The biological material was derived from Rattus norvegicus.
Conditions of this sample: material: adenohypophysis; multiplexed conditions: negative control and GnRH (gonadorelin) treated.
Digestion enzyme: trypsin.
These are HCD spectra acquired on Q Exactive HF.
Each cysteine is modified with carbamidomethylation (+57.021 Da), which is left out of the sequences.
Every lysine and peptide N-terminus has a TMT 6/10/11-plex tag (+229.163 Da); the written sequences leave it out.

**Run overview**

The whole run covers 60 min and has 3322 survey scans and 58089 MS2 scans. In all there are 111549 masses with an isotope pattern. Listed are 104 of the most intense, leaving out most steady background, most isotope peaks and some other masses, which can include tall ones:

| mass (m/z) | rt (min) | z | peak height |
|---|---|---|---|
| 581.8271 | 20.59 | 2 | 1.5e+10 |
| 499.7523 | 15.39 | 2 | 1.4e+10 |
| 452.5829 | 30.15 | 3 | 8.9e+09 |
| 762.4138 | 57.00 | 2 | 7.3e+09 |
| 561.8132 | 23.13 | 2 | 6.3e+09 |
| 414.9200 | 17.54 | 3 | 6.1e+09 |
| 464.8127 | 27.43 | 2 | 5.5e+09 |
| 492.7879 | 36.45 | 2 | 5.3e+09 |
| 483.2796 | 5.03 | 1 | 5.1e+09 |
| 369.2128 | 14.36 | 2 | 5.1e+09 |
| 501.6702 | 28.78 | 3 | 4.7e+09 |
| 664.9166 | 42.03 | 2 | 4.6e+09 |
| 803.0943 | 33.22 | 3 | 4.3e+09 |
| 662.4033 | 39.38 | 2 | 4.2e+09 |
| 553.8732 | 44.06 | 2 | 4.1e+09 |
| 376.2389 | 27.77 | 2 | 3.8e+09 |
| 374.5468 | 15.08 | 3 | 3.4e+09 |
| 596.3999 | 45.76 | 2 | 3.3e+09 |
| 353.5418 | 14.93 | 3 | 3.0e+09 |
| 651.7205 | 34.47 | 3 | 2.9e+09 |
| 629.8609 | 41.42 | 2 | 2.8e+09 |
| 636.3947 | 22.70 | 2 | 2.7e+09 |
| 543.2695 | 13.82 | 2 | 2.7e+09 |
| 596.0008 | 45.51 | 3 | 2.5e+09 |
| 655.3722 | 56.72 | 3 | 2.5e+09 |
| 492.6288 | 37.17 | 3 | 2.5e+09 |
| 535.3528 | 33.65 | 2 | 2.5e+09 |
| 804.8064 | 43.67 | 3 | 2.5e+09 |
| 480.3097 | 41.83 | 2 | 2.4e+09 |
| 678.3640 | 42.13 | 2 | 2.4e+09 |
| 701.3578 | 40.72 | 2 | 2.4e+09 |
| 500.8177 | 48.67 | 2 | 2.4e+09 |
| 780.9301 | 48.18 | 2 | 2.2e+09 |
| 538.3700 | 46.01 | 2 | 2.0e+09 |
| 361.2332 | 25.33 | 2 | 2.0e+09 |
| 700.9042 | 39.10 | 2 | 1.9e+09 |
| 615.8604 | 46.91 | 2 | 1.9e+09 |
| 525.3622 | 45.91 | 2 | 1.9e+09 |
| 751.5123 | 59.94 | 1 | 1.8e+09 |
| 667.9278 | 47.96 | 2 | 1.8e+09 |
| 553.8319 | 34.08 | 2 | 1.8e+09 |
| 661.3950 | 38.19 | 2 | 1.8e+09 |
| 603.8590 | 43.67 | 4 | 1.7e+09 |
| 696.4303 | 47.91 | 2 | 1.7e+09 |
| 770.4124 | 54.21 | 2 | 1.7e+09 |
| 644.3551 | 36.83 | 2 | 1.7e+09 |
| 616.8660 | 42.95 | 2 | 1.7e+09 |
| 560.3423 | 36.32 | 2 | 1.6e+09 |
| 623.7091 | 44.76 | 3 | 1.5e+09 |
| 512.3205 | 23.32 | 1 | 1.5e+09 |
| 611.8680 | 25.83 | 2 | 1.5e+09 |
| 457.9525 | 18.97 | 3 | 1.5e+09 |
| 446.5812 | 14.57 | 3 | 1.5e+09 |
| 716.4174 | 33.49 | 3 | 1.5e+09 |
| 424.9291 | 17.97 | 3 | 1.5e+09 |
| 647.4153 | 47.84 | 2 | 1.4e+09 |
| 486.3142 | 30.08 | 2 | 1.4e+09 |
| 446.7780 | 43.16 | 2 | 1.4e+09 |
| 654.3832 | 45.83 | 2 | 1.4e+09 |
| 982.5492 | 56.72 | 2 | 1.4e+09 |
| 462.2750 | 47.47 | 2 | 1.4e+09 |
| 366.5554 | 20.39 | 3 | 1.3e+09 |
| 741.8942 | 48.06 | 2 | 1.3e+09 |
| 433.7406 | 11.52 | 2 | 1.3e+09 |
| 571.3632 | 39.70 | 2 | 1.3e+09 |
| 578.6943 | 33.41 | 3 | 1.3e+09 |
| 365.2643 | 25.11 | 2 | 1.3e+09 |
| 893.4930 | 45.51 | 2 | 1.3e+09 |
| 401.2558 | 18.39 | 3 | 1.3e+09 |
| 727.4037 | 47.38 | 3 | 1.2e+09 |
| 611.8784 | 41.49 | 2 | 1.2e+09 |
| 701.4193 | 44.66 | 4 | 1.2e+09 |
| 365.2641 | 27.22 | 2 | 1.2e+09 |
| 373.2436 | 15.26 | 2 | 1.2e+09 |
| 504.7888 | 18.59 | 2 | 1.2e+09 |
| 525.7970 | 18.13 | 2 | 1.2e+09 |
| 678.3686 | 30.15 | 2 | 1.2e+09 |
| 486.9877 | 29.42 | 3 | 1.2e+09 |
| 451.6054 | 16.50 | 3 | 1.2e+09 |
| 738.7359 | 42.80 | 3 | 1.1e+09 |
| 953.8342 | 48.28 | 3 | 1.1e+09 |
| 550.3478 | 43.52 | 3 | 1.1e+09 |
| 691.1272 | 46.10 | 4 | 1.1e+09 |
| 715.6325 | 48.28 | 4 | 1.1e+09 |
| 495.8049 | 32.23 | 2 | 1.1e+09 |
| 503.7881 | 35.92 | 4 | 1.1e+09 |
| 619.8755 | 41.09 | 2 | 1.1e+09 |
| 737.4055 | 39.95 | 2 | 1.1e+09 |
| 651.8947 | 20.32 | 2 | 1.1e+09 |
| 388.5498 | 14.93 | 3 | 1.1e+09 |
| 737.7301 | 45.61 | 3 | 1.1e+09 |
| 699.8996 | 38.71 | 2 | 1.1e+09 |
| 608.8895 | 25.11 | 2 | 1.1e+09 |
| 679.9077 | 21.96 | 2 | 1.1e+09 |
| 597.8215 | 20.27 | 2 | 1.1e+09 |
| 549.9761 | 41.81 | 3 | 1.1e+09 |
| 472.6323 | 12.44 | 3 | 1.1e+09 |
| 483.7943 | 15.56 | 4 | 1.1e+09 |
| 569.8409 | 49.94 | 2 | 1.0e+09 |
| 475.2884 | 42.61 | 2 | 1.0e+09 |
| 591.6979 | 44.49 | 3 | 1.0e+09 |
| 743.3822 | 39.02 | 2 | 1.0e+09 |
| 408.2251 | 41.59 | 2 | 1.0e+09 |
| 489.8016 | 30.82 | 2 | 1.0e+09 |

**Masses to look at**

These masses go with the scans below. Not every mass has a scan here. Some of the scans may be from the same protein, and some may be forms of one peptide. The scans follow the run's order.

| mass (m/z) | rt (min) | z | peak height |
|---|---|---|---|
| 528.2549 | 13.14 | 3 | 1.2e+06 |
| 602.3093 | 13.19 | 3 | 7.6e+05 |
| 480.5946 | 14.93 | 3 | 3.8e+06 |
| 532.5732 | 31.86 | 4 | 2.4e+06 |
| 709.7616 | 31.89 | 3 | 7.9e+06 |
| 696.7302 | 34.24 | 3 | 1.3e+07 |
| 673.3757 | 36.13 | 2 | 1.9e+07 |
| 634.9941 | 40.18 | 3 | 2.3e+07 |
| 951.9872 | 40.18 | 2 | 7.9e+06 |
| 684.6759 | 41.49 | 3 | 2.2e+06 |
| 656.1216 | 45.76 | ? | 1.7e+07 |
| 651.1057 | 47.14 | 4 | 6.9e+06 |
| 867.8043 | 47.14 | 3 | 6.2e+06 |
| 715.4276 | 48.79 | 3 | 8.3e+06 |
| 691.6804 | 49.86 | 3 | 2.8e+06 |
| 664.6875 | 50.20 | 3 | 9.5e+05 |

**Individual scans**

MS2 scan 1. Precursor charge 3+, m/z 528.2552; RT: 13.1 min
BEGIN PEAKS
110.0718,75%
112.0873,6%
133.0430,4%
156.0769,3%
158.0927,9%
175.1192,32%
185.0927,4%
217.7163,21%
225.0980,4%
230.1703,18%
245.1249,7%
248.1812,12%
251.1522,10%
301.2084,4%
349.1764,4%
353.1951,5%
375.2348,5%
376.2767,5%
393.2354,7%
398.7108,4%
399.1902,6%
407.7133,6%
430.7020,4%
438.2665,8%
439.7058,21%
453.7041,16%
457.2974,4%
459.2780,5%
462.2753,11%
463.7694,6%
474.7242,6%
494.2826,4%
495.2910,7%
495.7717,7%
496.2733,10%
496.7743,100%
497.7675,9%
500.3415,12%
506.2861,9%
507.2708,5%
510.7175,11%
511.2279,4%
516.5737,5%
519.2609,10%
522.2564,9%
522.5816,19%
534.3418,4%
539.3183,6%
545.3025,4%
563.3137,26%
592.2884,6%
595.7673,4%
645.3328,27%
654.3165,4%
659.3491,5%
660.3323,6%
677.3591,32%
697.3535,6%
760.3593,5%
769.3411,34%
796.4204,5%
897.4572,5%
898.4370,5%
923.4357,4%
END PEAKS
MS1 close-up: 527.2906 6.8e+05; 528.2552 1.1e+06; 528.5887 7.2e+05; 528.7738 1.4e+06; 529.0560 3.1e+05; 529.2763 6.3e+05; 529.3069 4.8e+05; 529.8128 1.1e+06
Peptide matches:
- YTCDHNTSLSR: 99%
Marked peaks: {"imm. H": 110.0718, "b(4)": 769.3411, "y(6)": 677.3591, "y(1)": 175.1192, "y(5)": 563.3137, "p-NH3 3+": 522.5816, "whole tag": 230.1703, "b(5) 2+": 453.7041, "p-H2O 3+": 522.2564, "y(1)-NH3": 158.0927, "y(2)-NH3": 245.1249, "b(1)": 393.2354, "imm. R-NH3": 112.0873, "y(7) 2+": 407.7133, "y(6)-NH3": 660.3323, "y(6)-H2O": 659.3491, "y(3)": 375.2348, "imm. C(cam)": 133.0430, "y(5)-H2O": 545.3025, "b(3)": 654.3165, "b(2)": 494.2826, "y(10) 2+": 595.7673, "y(7)-H2O 2+": 398.7108}

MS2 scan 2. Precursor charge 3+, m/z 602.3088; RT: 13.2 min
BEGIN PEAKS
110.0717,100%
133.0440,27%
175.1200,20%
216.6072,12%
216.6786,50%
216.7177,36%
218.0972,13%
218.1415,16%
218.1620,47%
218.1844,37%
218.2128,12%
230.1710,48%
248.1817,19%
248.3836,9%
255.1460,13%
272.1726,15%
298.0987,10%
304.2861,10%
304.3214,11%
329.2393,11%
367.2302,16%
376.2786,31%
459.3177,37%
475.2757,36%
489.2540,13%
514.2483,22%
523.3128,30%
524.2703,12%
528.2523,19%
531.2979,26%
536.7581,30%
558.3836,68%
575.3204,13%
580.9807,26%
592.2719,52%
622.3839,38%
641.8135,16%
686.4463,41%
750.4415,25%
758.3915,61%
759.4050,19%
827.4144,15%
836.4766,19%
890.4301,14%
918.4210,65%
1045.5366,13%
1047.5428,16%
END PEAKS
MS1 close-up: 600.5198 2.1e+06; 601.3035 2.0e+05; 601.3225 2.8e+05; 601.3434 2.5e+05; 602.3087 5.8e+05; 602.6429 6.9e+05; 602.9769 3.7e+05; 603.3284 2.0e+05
Peptide matches:
- SSAPGECHQVM[Oxidation]K: 99%
Marked peaks: {"imm. H": 110.0717, "y(3)-CH4SO": 558.3836, "b(7)": 918.4210, "b(6)": 758.3915, "b(9) 2+": 592.2719, "whole tag": 230.1710, "y(4)-CH4SO": 686.4463, "y(3)": 622.3839, "y(2)-CH4SO": 459.3177, "b(3)": 475.2757, "y(1)": 376.2786, "y(2)": 523.3128, "imm. C(cam)": 133.0440, "p-CH4SO 3+": 580.9807, "y(4)": 750.4415, "b(8) 2+": 528.2523, "y(6)": 1047.5428, "b(10) 2+": 641.8135, "a(7)": 890.4301, "y(6) 2+": 524.2703}

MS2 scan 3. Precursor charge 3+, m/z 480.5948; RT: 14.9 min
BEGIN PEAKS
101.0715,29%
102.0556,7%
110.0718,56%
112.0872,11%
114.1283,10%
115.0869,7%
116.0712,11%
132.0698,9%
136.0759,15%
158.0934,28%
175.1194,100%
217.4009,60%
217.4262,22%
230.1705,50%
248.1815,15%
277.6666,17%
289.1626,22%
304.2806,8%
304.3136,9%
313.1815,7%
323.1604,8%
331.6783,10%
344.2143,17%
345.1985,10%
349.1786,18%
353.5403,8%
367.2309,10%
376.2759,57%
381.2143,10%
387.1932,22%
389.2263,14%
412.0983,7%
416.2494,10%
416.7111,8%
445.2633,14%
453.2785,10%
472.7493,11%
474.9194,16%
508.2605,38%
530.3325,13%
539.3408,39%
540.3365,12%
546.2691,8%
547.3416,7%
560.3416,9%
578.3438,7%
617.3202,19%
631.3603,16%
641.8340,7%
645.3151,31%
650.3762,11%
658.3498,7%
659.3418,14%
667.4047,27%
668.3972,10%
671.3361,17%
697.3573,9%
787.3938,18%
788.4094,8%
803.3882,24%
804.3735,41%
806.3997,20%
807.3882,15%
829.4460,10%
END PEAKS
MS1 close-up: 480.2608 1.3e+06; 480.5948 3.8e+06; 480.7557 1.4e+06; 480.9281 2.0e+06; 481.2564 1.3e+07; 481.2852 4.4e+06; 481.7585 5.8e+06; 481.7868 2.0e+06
Peptide matches:
- YDHQQYK: 98%
Marked peaks: {"y(1)": 376.2759, "imm. H": 110.0718, "whole tag": 230.1705, "y(2)": 539.3408, "b(2)": 508.2605, "b(3)": 645.3151, "imm. Q": 101.0715, "y(3)": 667.4047, "b(4) 2+": 387.1932, "a(3)": 617.3202, "p-NH3 3+": 474.9194, "imm. Y": 136.0759, "y(3)-NH3": 650.3762, "b(3) 2+": 323.1604}

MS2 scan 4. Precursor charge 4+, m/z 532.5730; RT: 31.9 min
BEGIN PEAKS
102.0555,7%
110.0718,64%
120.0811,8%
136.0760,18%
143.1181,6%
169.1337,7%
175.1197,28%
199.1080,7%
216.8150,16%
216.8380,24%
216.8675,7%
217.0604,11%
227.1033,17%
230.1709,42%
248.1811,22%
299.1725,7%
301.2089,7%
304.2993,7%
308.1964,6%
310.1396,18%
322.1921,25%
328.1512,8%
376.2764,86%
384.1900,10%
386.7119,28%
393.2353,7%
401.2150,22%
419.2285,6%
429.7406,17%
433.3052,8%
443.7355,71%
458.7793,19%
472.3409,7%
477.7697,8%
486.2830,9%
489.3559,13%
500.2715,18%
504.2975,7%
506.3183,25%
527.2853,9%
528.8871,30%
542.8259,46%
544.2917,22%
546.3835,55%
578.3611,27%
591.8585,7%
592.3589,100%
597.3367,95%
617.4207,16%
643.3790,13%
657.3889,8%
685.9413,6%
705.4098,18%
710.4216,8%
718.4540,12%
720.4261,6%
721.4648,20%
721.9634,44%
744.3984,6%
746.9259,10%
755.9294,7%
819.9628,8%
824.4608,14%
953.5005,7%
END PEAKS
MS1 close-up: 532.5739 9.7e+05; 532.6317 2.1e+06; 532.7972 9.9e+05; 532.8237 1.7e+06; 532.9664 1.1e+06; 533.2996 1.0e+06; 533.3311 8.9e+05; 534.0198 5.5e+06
Peptide matches:
- EAEKPAVPETAGIK: 99%
Marked peaks: {"b(7) 2+": 592.3589, "y(1)": 376.2764, "y(3)": 546.3835, "b(6) 2+": 542.8259, "whole tag": 230.1709, "b(4) 2+": 458.7793, "b(9) 2+": 705.4098, "PET-H2O internal": 310.1396, "y(4)": 617.4207, "y(2)": 489.3559, "b(10)-H2O 2+": 746.9259, "b(12) 2+": 819.9628, "PET internal": 328.1512, "imm. E": 102.0555, "b(10) 2+": 755.9294, "y(2)-NH3": 472.3409}

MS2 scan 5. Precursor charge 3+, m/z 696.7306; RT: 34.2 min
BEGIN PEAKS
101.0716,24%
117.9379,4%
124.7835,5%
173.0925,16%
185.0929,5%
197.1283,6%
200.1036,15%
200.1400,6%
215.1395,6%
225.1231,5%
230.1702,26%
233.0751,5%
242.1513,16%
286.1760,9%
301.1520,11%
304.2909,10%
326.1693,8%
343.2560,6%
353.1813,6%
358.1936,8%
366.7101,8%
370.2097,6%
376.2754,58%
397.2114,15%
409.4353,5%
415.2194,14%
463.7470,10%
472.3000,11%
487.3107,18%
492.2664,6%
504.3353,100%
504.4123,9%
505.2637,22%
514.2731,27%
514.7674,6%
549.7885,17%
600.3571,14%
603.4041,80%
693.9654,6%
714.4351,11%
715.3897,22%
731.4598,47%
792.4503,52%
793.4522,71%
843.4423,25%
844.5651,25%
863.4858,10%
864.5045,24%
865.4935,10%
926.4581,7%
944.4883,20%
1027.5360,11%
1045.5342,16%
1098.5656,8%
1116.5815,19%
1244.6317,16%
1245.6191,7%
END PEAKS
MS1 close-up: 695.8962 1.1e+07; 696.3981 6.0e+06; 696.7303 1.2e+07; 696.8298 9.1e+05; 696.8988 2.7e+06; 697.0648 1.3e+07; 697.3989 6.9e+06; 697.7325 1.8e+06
Peptide matches:
- LEQDQTTAQLQVQK: 99%
Marked peaks: {"y(2)": 504.3353, "y(3)": 603.4041, "y(1)": 376.2754, "y(4)": 731.4598, "whole tag": 230.1702, "b(5)": 843.4423, "imm. Q": 101.0716, "b(4)": 715.3897, "b(6)": 944.4883, "b(8)": 1116.5815, "y(2)-NH3": 487.3107, "TA internal": 173.0925, "QL internal": 242.1513, "b(7)": 1045.5342, "b(9)": 1244.6317, "AQ internal": 200.1036, "b(3)": 600.3571, "TAQ internal": 301.1520, "y(4)-NH3": 714.4351, "b(7)-H2O": 1027.5360, "b(2)": 472.3000, "b(8)-H2O": 1098.5656, "b(1)": 343.2560, "QLQ internal": 370.2097}

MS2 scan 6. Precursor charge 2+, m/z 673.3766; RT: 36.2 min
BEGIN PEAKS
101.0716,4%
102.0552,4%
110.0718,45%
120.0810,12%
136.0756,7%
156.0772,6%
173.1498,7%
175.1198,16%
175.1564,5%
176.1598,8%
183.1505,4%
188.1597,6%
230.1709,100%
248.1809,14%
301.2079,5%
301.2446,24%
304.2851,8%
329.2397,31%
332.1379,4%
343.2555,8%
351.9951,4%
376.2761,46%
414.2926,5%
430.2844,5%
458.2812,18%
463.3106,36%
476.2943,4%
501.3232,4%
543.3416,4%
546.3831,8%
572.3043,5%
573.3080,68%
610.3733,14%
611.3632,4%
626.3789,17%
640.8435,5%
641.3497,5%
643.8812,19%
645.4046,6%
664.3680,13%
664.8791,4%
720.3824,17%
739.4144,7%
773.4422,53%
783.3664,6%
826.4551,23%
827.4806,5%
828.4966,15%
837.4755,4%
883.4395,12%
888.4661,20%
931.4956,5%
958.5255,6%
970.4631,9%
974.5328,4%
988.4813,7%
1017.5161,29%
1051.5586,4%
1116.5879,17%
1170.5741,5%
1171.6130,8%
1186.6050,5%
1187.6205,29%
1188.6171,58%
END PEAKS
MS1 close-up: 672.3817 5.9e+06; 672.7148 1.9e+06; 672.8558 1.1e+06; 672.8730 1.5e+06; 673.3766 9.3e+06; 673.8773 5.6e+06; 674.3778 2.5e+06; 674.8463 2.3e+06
Peptide matches:
- VEDFYSK: 99%
Marked peaks: {"whole tag": 230.1709, "b(3)": 573.3080, "y(4)": 773.4422, "y(1)": 376.2761, "y(2)": 463.3106, "b(1)": 329.2397, "y(6)": 1017.5161, "a(1)": 301.2446, "y(5)": 888.4661, "b(2)": 458.2812, "y(3)": 626.3789, "b(4)": 720.3824, "p-H2O 2+": 664.3680, "imm. F": 120.0810, "b(5)": 883.4395, "b(6)": 970.4631, "imm. Y": 136.0756, "a(2)": 430.2844, "imm. E": 102.0552}

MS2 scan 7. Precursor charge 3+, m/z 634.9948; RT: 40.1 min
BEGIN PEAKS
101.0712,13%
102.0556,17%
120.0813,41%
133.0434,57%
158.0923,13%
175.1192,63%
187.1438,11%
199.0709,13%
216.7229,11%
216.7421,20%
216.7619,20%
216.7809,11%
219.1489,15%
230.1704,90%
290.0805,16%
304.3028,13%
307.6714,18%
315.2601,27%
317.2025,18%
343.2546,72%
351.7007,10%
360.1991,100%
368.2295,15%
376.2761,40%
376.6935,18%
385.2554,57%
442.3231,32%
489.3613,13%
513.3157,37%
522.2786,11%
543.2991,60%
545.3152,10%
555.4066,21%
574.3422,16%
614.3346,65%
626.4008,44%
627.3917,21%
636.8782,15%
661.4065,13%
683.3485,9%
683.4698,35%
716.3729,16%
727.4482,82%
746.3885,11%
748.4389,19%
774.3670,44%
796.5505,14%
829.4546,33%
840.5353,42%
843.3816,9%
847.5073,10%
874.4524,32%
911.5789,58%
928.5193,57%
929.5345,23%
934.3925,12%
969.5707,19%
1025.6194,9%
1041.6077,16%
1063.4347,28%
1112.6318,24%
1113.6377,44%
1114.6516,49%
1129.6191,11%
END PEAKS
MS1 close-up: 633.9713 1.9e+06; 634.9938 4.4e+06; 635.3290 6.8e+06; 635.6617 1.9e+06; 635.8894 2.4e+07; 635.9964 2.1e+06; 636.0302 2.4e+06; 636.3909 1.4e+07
Peptide matches:
- SPEACCELTLQPLR: 99%
Marked peaks: {"whole tag": 230.1704, "y(6)": 727.4482, "b(4)": 614.3346, "y(1)": 175.1192, "b(3)": 543.2991, "y(3)": 385.2554, "imm. C(cam)": 133.0434, "b(5)": 774.3670, "y(5)": 626.4008, "y(7)": 840.5353, "y(4)": 513.3157, "b(7)": 1063.4347, "y(8)": 969.5707, "b(1)": 317.2025, "imm. E": 102.0556, "y(3)-NH3": 368.2295, "y(1)-NH3": 158.0923, "imm. Q": 101.0712, "b(6)": 934.3925, "y(9)": 1129.6191}
Apparently also in the isolation window: IVLQIDNAR, 2+, precursor 635.89. Ions: y(3) 360.1991, b(2) 442.3231, b(3) 555.4066, b(4) 683.4698, y(6) 716.3729, b(5) 796.5505, y(7) 829.4546, b(6) 911.5789, y(8) 928.5193, b(7) 1025.6194

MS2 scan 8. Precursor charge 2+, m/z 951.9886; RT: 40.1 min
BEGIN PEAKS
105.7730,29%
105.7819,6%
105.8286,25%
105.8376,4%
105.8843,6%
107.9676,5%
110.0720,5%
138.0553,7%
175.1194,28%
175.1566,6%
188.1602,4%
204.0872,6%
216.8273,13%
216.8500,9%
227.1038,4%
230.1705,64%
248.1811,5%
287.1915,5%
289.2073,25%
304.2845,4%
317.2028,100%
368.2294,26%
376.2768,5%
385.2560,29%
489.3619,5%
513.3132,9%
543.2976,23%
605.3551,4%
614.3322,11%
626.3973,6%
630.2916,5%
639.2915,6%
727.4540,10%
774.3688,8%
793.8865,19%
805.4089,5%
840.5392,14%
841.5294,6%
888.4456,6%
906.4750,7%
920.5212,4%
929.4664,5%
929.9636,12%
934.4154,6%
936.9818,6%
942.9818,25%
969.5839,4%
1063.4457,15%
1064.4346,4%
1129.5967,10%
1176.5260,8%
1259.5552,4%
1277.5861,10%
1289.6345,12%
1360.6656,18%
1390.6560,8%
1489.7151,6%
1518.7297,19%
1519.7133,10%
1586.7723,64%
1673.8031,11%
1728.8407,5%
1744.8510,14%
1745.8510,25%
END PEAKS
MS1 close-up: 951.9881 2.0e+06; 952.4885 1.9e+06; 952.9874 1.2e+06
The same neutral mass as scan 7, in a different charge state and at about the same time. The peaks in common include scan 7's y(1), y(3), y(4), y(5), y(6), y(7), y(8) and y(9).
Peptide matches:
- SPEACCELTLQPLR: 99%
Marked peaks: {"b(1)": 317.2028, "whole tag": 230.1705, "y(13)": 1586.7723, "y(3)": 385.2560, "y(1)": 175.1194, "y(3)-NH3": 368.2294, "a(1)": 289.2073, "p-H2O 2+": 942.9818, "b(3)": 543.2976, "y(13) 2+": 793.8865, "b(11)": 1518.7297, "y(11)": 1360.6656, "b(7)": 1063.4457, "y(7)": 840.5392, "y(10)": 1289.6345, "b(4)": 614.3322, "b(9)": 1277.5861, "y(9)": 1129.5967, "y(6)": 727.4540, "y(4)": 513.3132, "b(5)": 774.3688, "b(8)": 1176.5260, "b(10)": 1390.6560, "y(12)": 1489.7151, "y(5)": 626.3973, "b(13)": 1728.8407, "b(9)-H2O": 1259.5552, "y(8)": 969.5839, "PE internal": 227.1038}

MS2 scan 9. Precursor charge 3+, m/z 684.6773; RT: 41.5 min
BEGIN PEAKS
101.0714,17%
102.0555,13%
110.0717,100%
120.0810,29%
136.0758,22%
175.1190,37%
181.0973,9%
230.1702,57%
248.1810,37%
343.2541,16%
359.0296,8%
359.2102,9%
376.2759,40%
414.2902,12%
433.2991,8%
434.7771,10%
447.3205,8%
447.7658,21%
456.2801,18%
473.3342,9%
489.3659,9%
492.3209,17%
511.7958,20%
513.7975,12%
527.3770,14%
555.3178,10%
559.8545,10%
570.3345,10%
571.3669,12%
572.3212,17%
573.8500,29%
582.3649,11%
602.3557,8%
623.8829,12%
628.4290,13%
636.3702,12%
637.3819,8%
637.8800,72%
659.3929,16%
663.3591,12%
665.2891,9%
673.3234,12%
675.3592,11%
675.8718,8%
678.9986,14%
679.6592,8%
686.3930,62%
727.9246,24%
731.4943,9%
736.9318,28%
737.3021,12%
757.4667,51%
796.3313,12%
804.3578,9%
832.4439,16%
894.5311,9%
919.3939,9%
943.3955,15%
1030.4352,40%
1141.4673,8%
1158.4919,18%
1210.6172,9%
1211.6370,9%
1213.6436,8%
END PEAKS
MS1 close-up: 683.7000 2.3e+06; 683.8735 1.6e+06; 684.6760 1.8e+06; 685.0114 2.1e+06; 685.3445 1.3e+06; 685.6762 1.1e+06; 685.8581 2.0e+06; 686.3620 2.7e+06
Peptide matches:
- ALITEHQSFMEEMTR: 95%
Marked peaks: {"imm. H": 110.0717, "whole tag": 230.1702, "b(5)": 757.4667, "y(8)": 1030.4352, "y(1)": 175.1190, "imm. F": 120.0810, "b(6) 2+": 447.7658, "b(7) 2+": 511.7958, "y(9)": 1158.4919, "imm. Q": 101.0714, "y(7)": 943.3955, "p-NH3 3+": 678.9986, "b(3)": 527.3770, "b(4)": 628.4290, "imm. E": 102.0555, "b(2)": 414.2902, "y(6)": 796.3313, "b(8) 2+": 555.3178, "y(5)": 665.2891, "b(6)": 894.5311, "y(9)-NH3": 1141.4673}

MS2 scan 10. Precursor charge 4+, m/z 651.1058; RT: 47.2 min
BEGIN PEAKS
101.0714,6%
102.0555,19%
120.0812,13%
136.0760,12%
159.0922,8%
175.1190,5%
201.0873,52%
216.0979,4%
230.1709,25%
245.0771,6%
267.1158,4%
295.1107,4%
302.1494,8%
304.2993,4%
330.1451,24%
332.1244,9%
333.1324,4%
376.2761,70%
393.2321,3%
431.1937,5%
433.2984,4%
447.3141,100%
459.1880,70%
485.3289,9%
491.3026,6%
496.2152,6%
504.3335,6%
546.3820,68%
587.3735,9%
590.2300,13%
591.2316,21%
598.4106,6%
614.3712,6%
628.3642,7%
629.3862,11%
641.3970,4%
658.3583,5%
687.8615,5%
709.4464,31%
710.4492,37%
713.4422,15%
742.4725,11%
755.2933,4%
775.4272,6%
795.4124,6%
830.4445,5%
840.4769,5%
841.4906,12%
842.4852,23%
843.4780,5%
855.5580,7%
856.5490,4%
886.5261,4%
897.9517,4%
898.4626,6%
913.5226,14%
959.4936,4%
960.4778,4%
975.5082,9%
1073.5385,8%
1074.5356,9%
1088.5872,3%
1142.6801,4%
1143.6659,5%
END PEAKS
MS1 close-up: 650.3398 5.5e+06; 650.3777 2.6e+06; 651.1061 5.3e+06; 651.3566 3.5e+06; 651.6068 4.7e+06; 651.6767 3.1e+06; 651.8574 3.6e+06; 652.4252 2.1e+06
Peptide matches:
- ALALDEAVSQSAQIAEFHDK: 99%
Marked peaks: {"y(1)": 376.2761, "whole tag": 230.1709, "b(6)": 842.4852, "imm. E": 102.0555, "b(5)": 713.4422, "b(7)": 913.5226, "imm. F": 120.0812, "y(6)": 975.5082, "b(3)": 485.3289, "y(3)": 628.3642, "imm. Q": 101.0714, "y(4)": 775.4272, "b(4)": 598.4106, "y(2)": 491.3026, "y(12) 2+": 795.4124, "y(10) 2+": 687.8615, "y(7)": 1088.5872}

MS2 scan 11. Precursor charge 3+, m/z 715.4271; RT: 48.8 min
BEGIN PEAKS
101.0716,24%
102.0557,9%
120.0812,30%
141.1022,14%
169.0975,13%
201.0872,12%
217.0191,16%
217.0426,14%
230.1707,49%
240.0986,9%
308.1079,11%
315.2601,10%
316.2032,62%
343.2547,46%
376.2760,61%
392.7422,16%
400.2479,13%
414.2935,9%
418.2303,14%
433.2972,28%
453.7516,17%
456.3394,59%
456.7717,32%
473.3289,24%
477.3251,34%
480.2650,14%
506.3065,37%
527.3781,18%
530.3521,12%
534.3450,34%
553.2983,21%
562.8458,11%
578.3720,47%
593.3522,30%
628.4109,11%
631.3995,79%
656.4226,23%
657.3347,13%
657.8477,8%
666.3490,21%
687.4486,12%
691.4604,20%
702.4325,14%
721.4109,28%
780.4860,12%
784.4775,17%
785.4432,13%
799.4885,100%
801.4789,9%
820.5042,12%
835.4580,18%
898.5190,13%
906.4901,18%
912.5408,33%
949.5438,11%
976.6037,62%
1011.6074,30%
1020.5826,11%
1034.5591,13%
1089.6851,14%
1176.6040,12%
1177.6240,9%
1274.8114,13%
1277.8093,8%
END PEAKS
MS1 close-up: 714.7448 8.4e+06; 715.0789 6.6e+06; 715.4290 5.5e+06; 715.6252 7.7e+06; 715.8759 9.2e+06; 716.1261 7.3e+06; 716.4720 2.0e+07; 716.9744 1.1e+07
Peptide matches:
- AILEQQVLAEELTTK: 98%
Marked peaks: {"y(1)": 376.2760, "whole tag": 230.1707, "y(3)": 578.3720, "y(2)": 477.3251, "b(6)": 912.5408, "b(7)": 1011.6074, "imm. Q": 101.0716, "b(4)": 656.4226, "y(4)": 691.4604, "b(3)": 527.3781, "b(5)": 784.4775, "y(5)": 820.5042, "y(6)": 949.5438, "y(7)": 1020.5826, "b(2)": 414.2935, "imm. E": 102.0557}
Apparently also in the isolation window: YSIQNAQAAFCFSETIPAPTGK, 4+, precursor 715.63. Ions: y(2) 433.2972, b(2) 480.2650, y(3) 534.3450, b(3) 593.3522, y(4) 631.3995, b(4) 721.4109, y(6) 799.4885, b(5) 835.4580, b(6) 906.4901, b(7) 1034.5591

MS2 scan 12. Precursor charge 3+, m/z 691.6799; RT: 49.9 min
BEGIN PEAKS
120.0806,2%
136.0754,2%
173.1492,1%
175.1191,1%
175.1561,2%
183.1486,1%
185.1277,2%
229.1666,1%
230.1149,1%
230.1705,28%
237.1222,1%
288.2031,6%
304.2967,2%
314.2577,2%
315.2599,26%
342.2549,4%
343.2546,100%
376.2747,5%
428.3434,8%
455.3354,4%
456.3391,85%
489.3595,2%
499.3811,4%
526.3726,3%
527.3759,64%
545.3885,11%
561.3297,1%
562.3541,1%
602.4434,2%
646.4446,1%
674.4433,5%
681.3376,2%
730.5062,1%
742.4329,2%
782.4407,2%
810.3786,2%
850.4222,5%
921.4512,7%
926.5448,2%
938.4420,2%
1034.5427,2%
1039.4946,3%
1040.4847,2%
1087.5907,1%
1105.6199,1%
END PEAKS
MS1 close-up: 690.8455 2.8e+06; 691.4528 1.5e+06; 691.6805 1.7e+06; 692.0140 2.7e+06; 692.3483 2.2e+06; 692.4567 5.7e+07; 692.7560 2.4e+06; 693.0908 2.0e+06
Peptide matches:
- MISSSDAITQEFMDLR: 90%
Marked peaks: {"whole tag": 230.1705, "b(7)": 921.4512, "y(2)": 288.2031, "b(6)": 850.4222, "y(8)": 1039.4946, "y(5)": 681.3376, "imm. F": 120.0806, "y(7)": 938.4420, "y(6)": 810.3786, "b(8)": 1034.5427, "b(3)": 561.3297, "y(1)": 175.1191}

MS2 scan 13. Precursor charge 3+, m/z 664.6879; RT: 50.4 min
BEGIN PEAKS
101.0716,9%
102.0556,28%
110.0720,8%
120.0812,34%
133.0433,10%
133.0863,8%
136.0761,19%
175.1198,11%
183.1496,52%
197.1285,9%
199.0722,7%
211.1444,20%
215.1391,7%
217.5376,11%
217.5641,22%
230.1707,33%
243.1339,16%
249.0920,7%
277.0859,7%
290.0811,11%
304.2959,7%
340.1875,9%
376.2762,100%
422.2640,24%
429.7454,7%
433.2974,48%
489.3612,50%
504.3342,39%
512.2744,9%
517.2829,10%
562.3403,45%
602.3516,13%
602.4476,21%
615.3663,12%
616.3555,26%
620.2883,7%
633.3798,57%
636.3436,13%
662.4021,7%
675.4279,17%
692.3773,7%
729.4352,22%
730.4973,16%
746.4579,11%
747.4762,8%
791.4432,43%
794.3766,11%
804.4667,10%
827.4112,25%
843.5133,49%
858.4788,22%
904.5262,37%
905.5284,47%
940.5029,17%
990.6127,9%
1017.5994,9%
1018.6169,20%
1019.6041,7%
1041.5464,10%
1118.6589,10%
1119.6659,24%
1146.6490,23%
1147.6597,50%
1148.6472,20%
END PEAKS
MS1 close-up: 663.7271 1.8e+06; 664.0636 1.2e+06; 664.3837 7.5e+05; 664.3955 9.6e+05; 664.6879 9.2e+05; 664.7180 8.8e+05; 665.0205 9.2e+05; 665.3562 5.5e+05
Peptide matches:
- AYFSELTM[Oxidation]ELEGK: 99%
Marked peaks: {"y(1)": 376.2762, "y(2)": 433.2974, "y(3)": 562.3403, "imm. F": 120.0812, "whole tag": 230.1707, "imm. E": 102.0556, "b(5)": 827.4112, "imm. Y": 136.0761, "y(4)": 675.4279, "b(6)": 940.5029, "b(7)": 1041.5464, "y(5)": 804.4667}
Apparently also in the isolation window: EVSALECEIQLLK, 3+, precursor 664.05. Ions: y(2) 489.3612, y(3) 602.4476, b(4) 616.3555, b(5) 729.4352, b(6) 858.4788

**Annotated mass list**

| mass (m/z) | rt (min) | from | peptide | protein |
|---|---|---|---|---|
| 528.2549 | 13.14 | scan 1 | YTCDHNTSLSR | Macf1 |
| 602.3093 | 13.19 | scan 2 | SSAPGECHQVM[Oxidation]K | Macf1 |
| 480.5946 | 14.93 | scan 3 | YDHQQYK | Dmap1 |
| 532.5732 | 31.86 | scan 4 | EAEKPAVPETAGIK | Dmap1 |
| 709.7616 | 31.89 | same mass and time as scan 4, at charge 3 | EAEKPAVPETAGIK | Dmap1 |
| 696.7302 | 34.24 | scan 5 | LEQDQTTAQLQVQK | Macf1 |
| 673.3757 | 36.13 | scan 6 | VEDFYSK | Macf1 |
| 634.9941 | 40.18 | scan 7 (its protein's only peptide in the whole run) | SPEACCELTLQPLR | Urod (rests on one peptide) |
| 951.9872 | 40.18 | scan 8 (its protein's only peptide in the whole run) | SPEACCELTLQPLR | Urod (rests on one peptide) |
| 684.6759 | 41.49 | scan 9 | ALITEHQSFMEEMTR | Macf1 |
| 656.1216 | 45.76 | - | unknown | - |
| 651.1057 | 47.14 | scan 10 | ALALDEAVSQSAQIAEFHDK | Macf1 |
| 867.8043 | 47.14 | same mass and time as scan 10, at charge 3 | ALALDEAVSQSAQIAEFHDK | Macf1 |
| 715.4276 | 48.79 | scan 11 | AILEQQVLAEELTTK | Macf1 |
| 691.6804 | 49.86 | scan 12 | MISSSDAITQEFMDLR | Macf1 |
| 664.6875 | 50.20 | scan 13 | AYFSELTM[Oxidation]ELEGK | Macf1 |

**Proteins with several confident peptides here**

- Scans 1, 2, 5, 6, 9, 10, 11, 12 and 13: 9 peptides of Microtubule-actin cross-linking factor 1 (Macf1, D3ZHV2). These scans cover residues 720-732, 813-823, 980-991, 1374-1389, 1463-1477, 3168-3174, 3744-3757, 3922-3941 and 4960-4974 of its 5430 residues.
- Scans 3 and 4: 2 peptides of DNA methyltransferase 1-associated protein 1 (Dmap1, F7FQE3). These scans cover residues 178-184 and 298-311 of its 468 residues.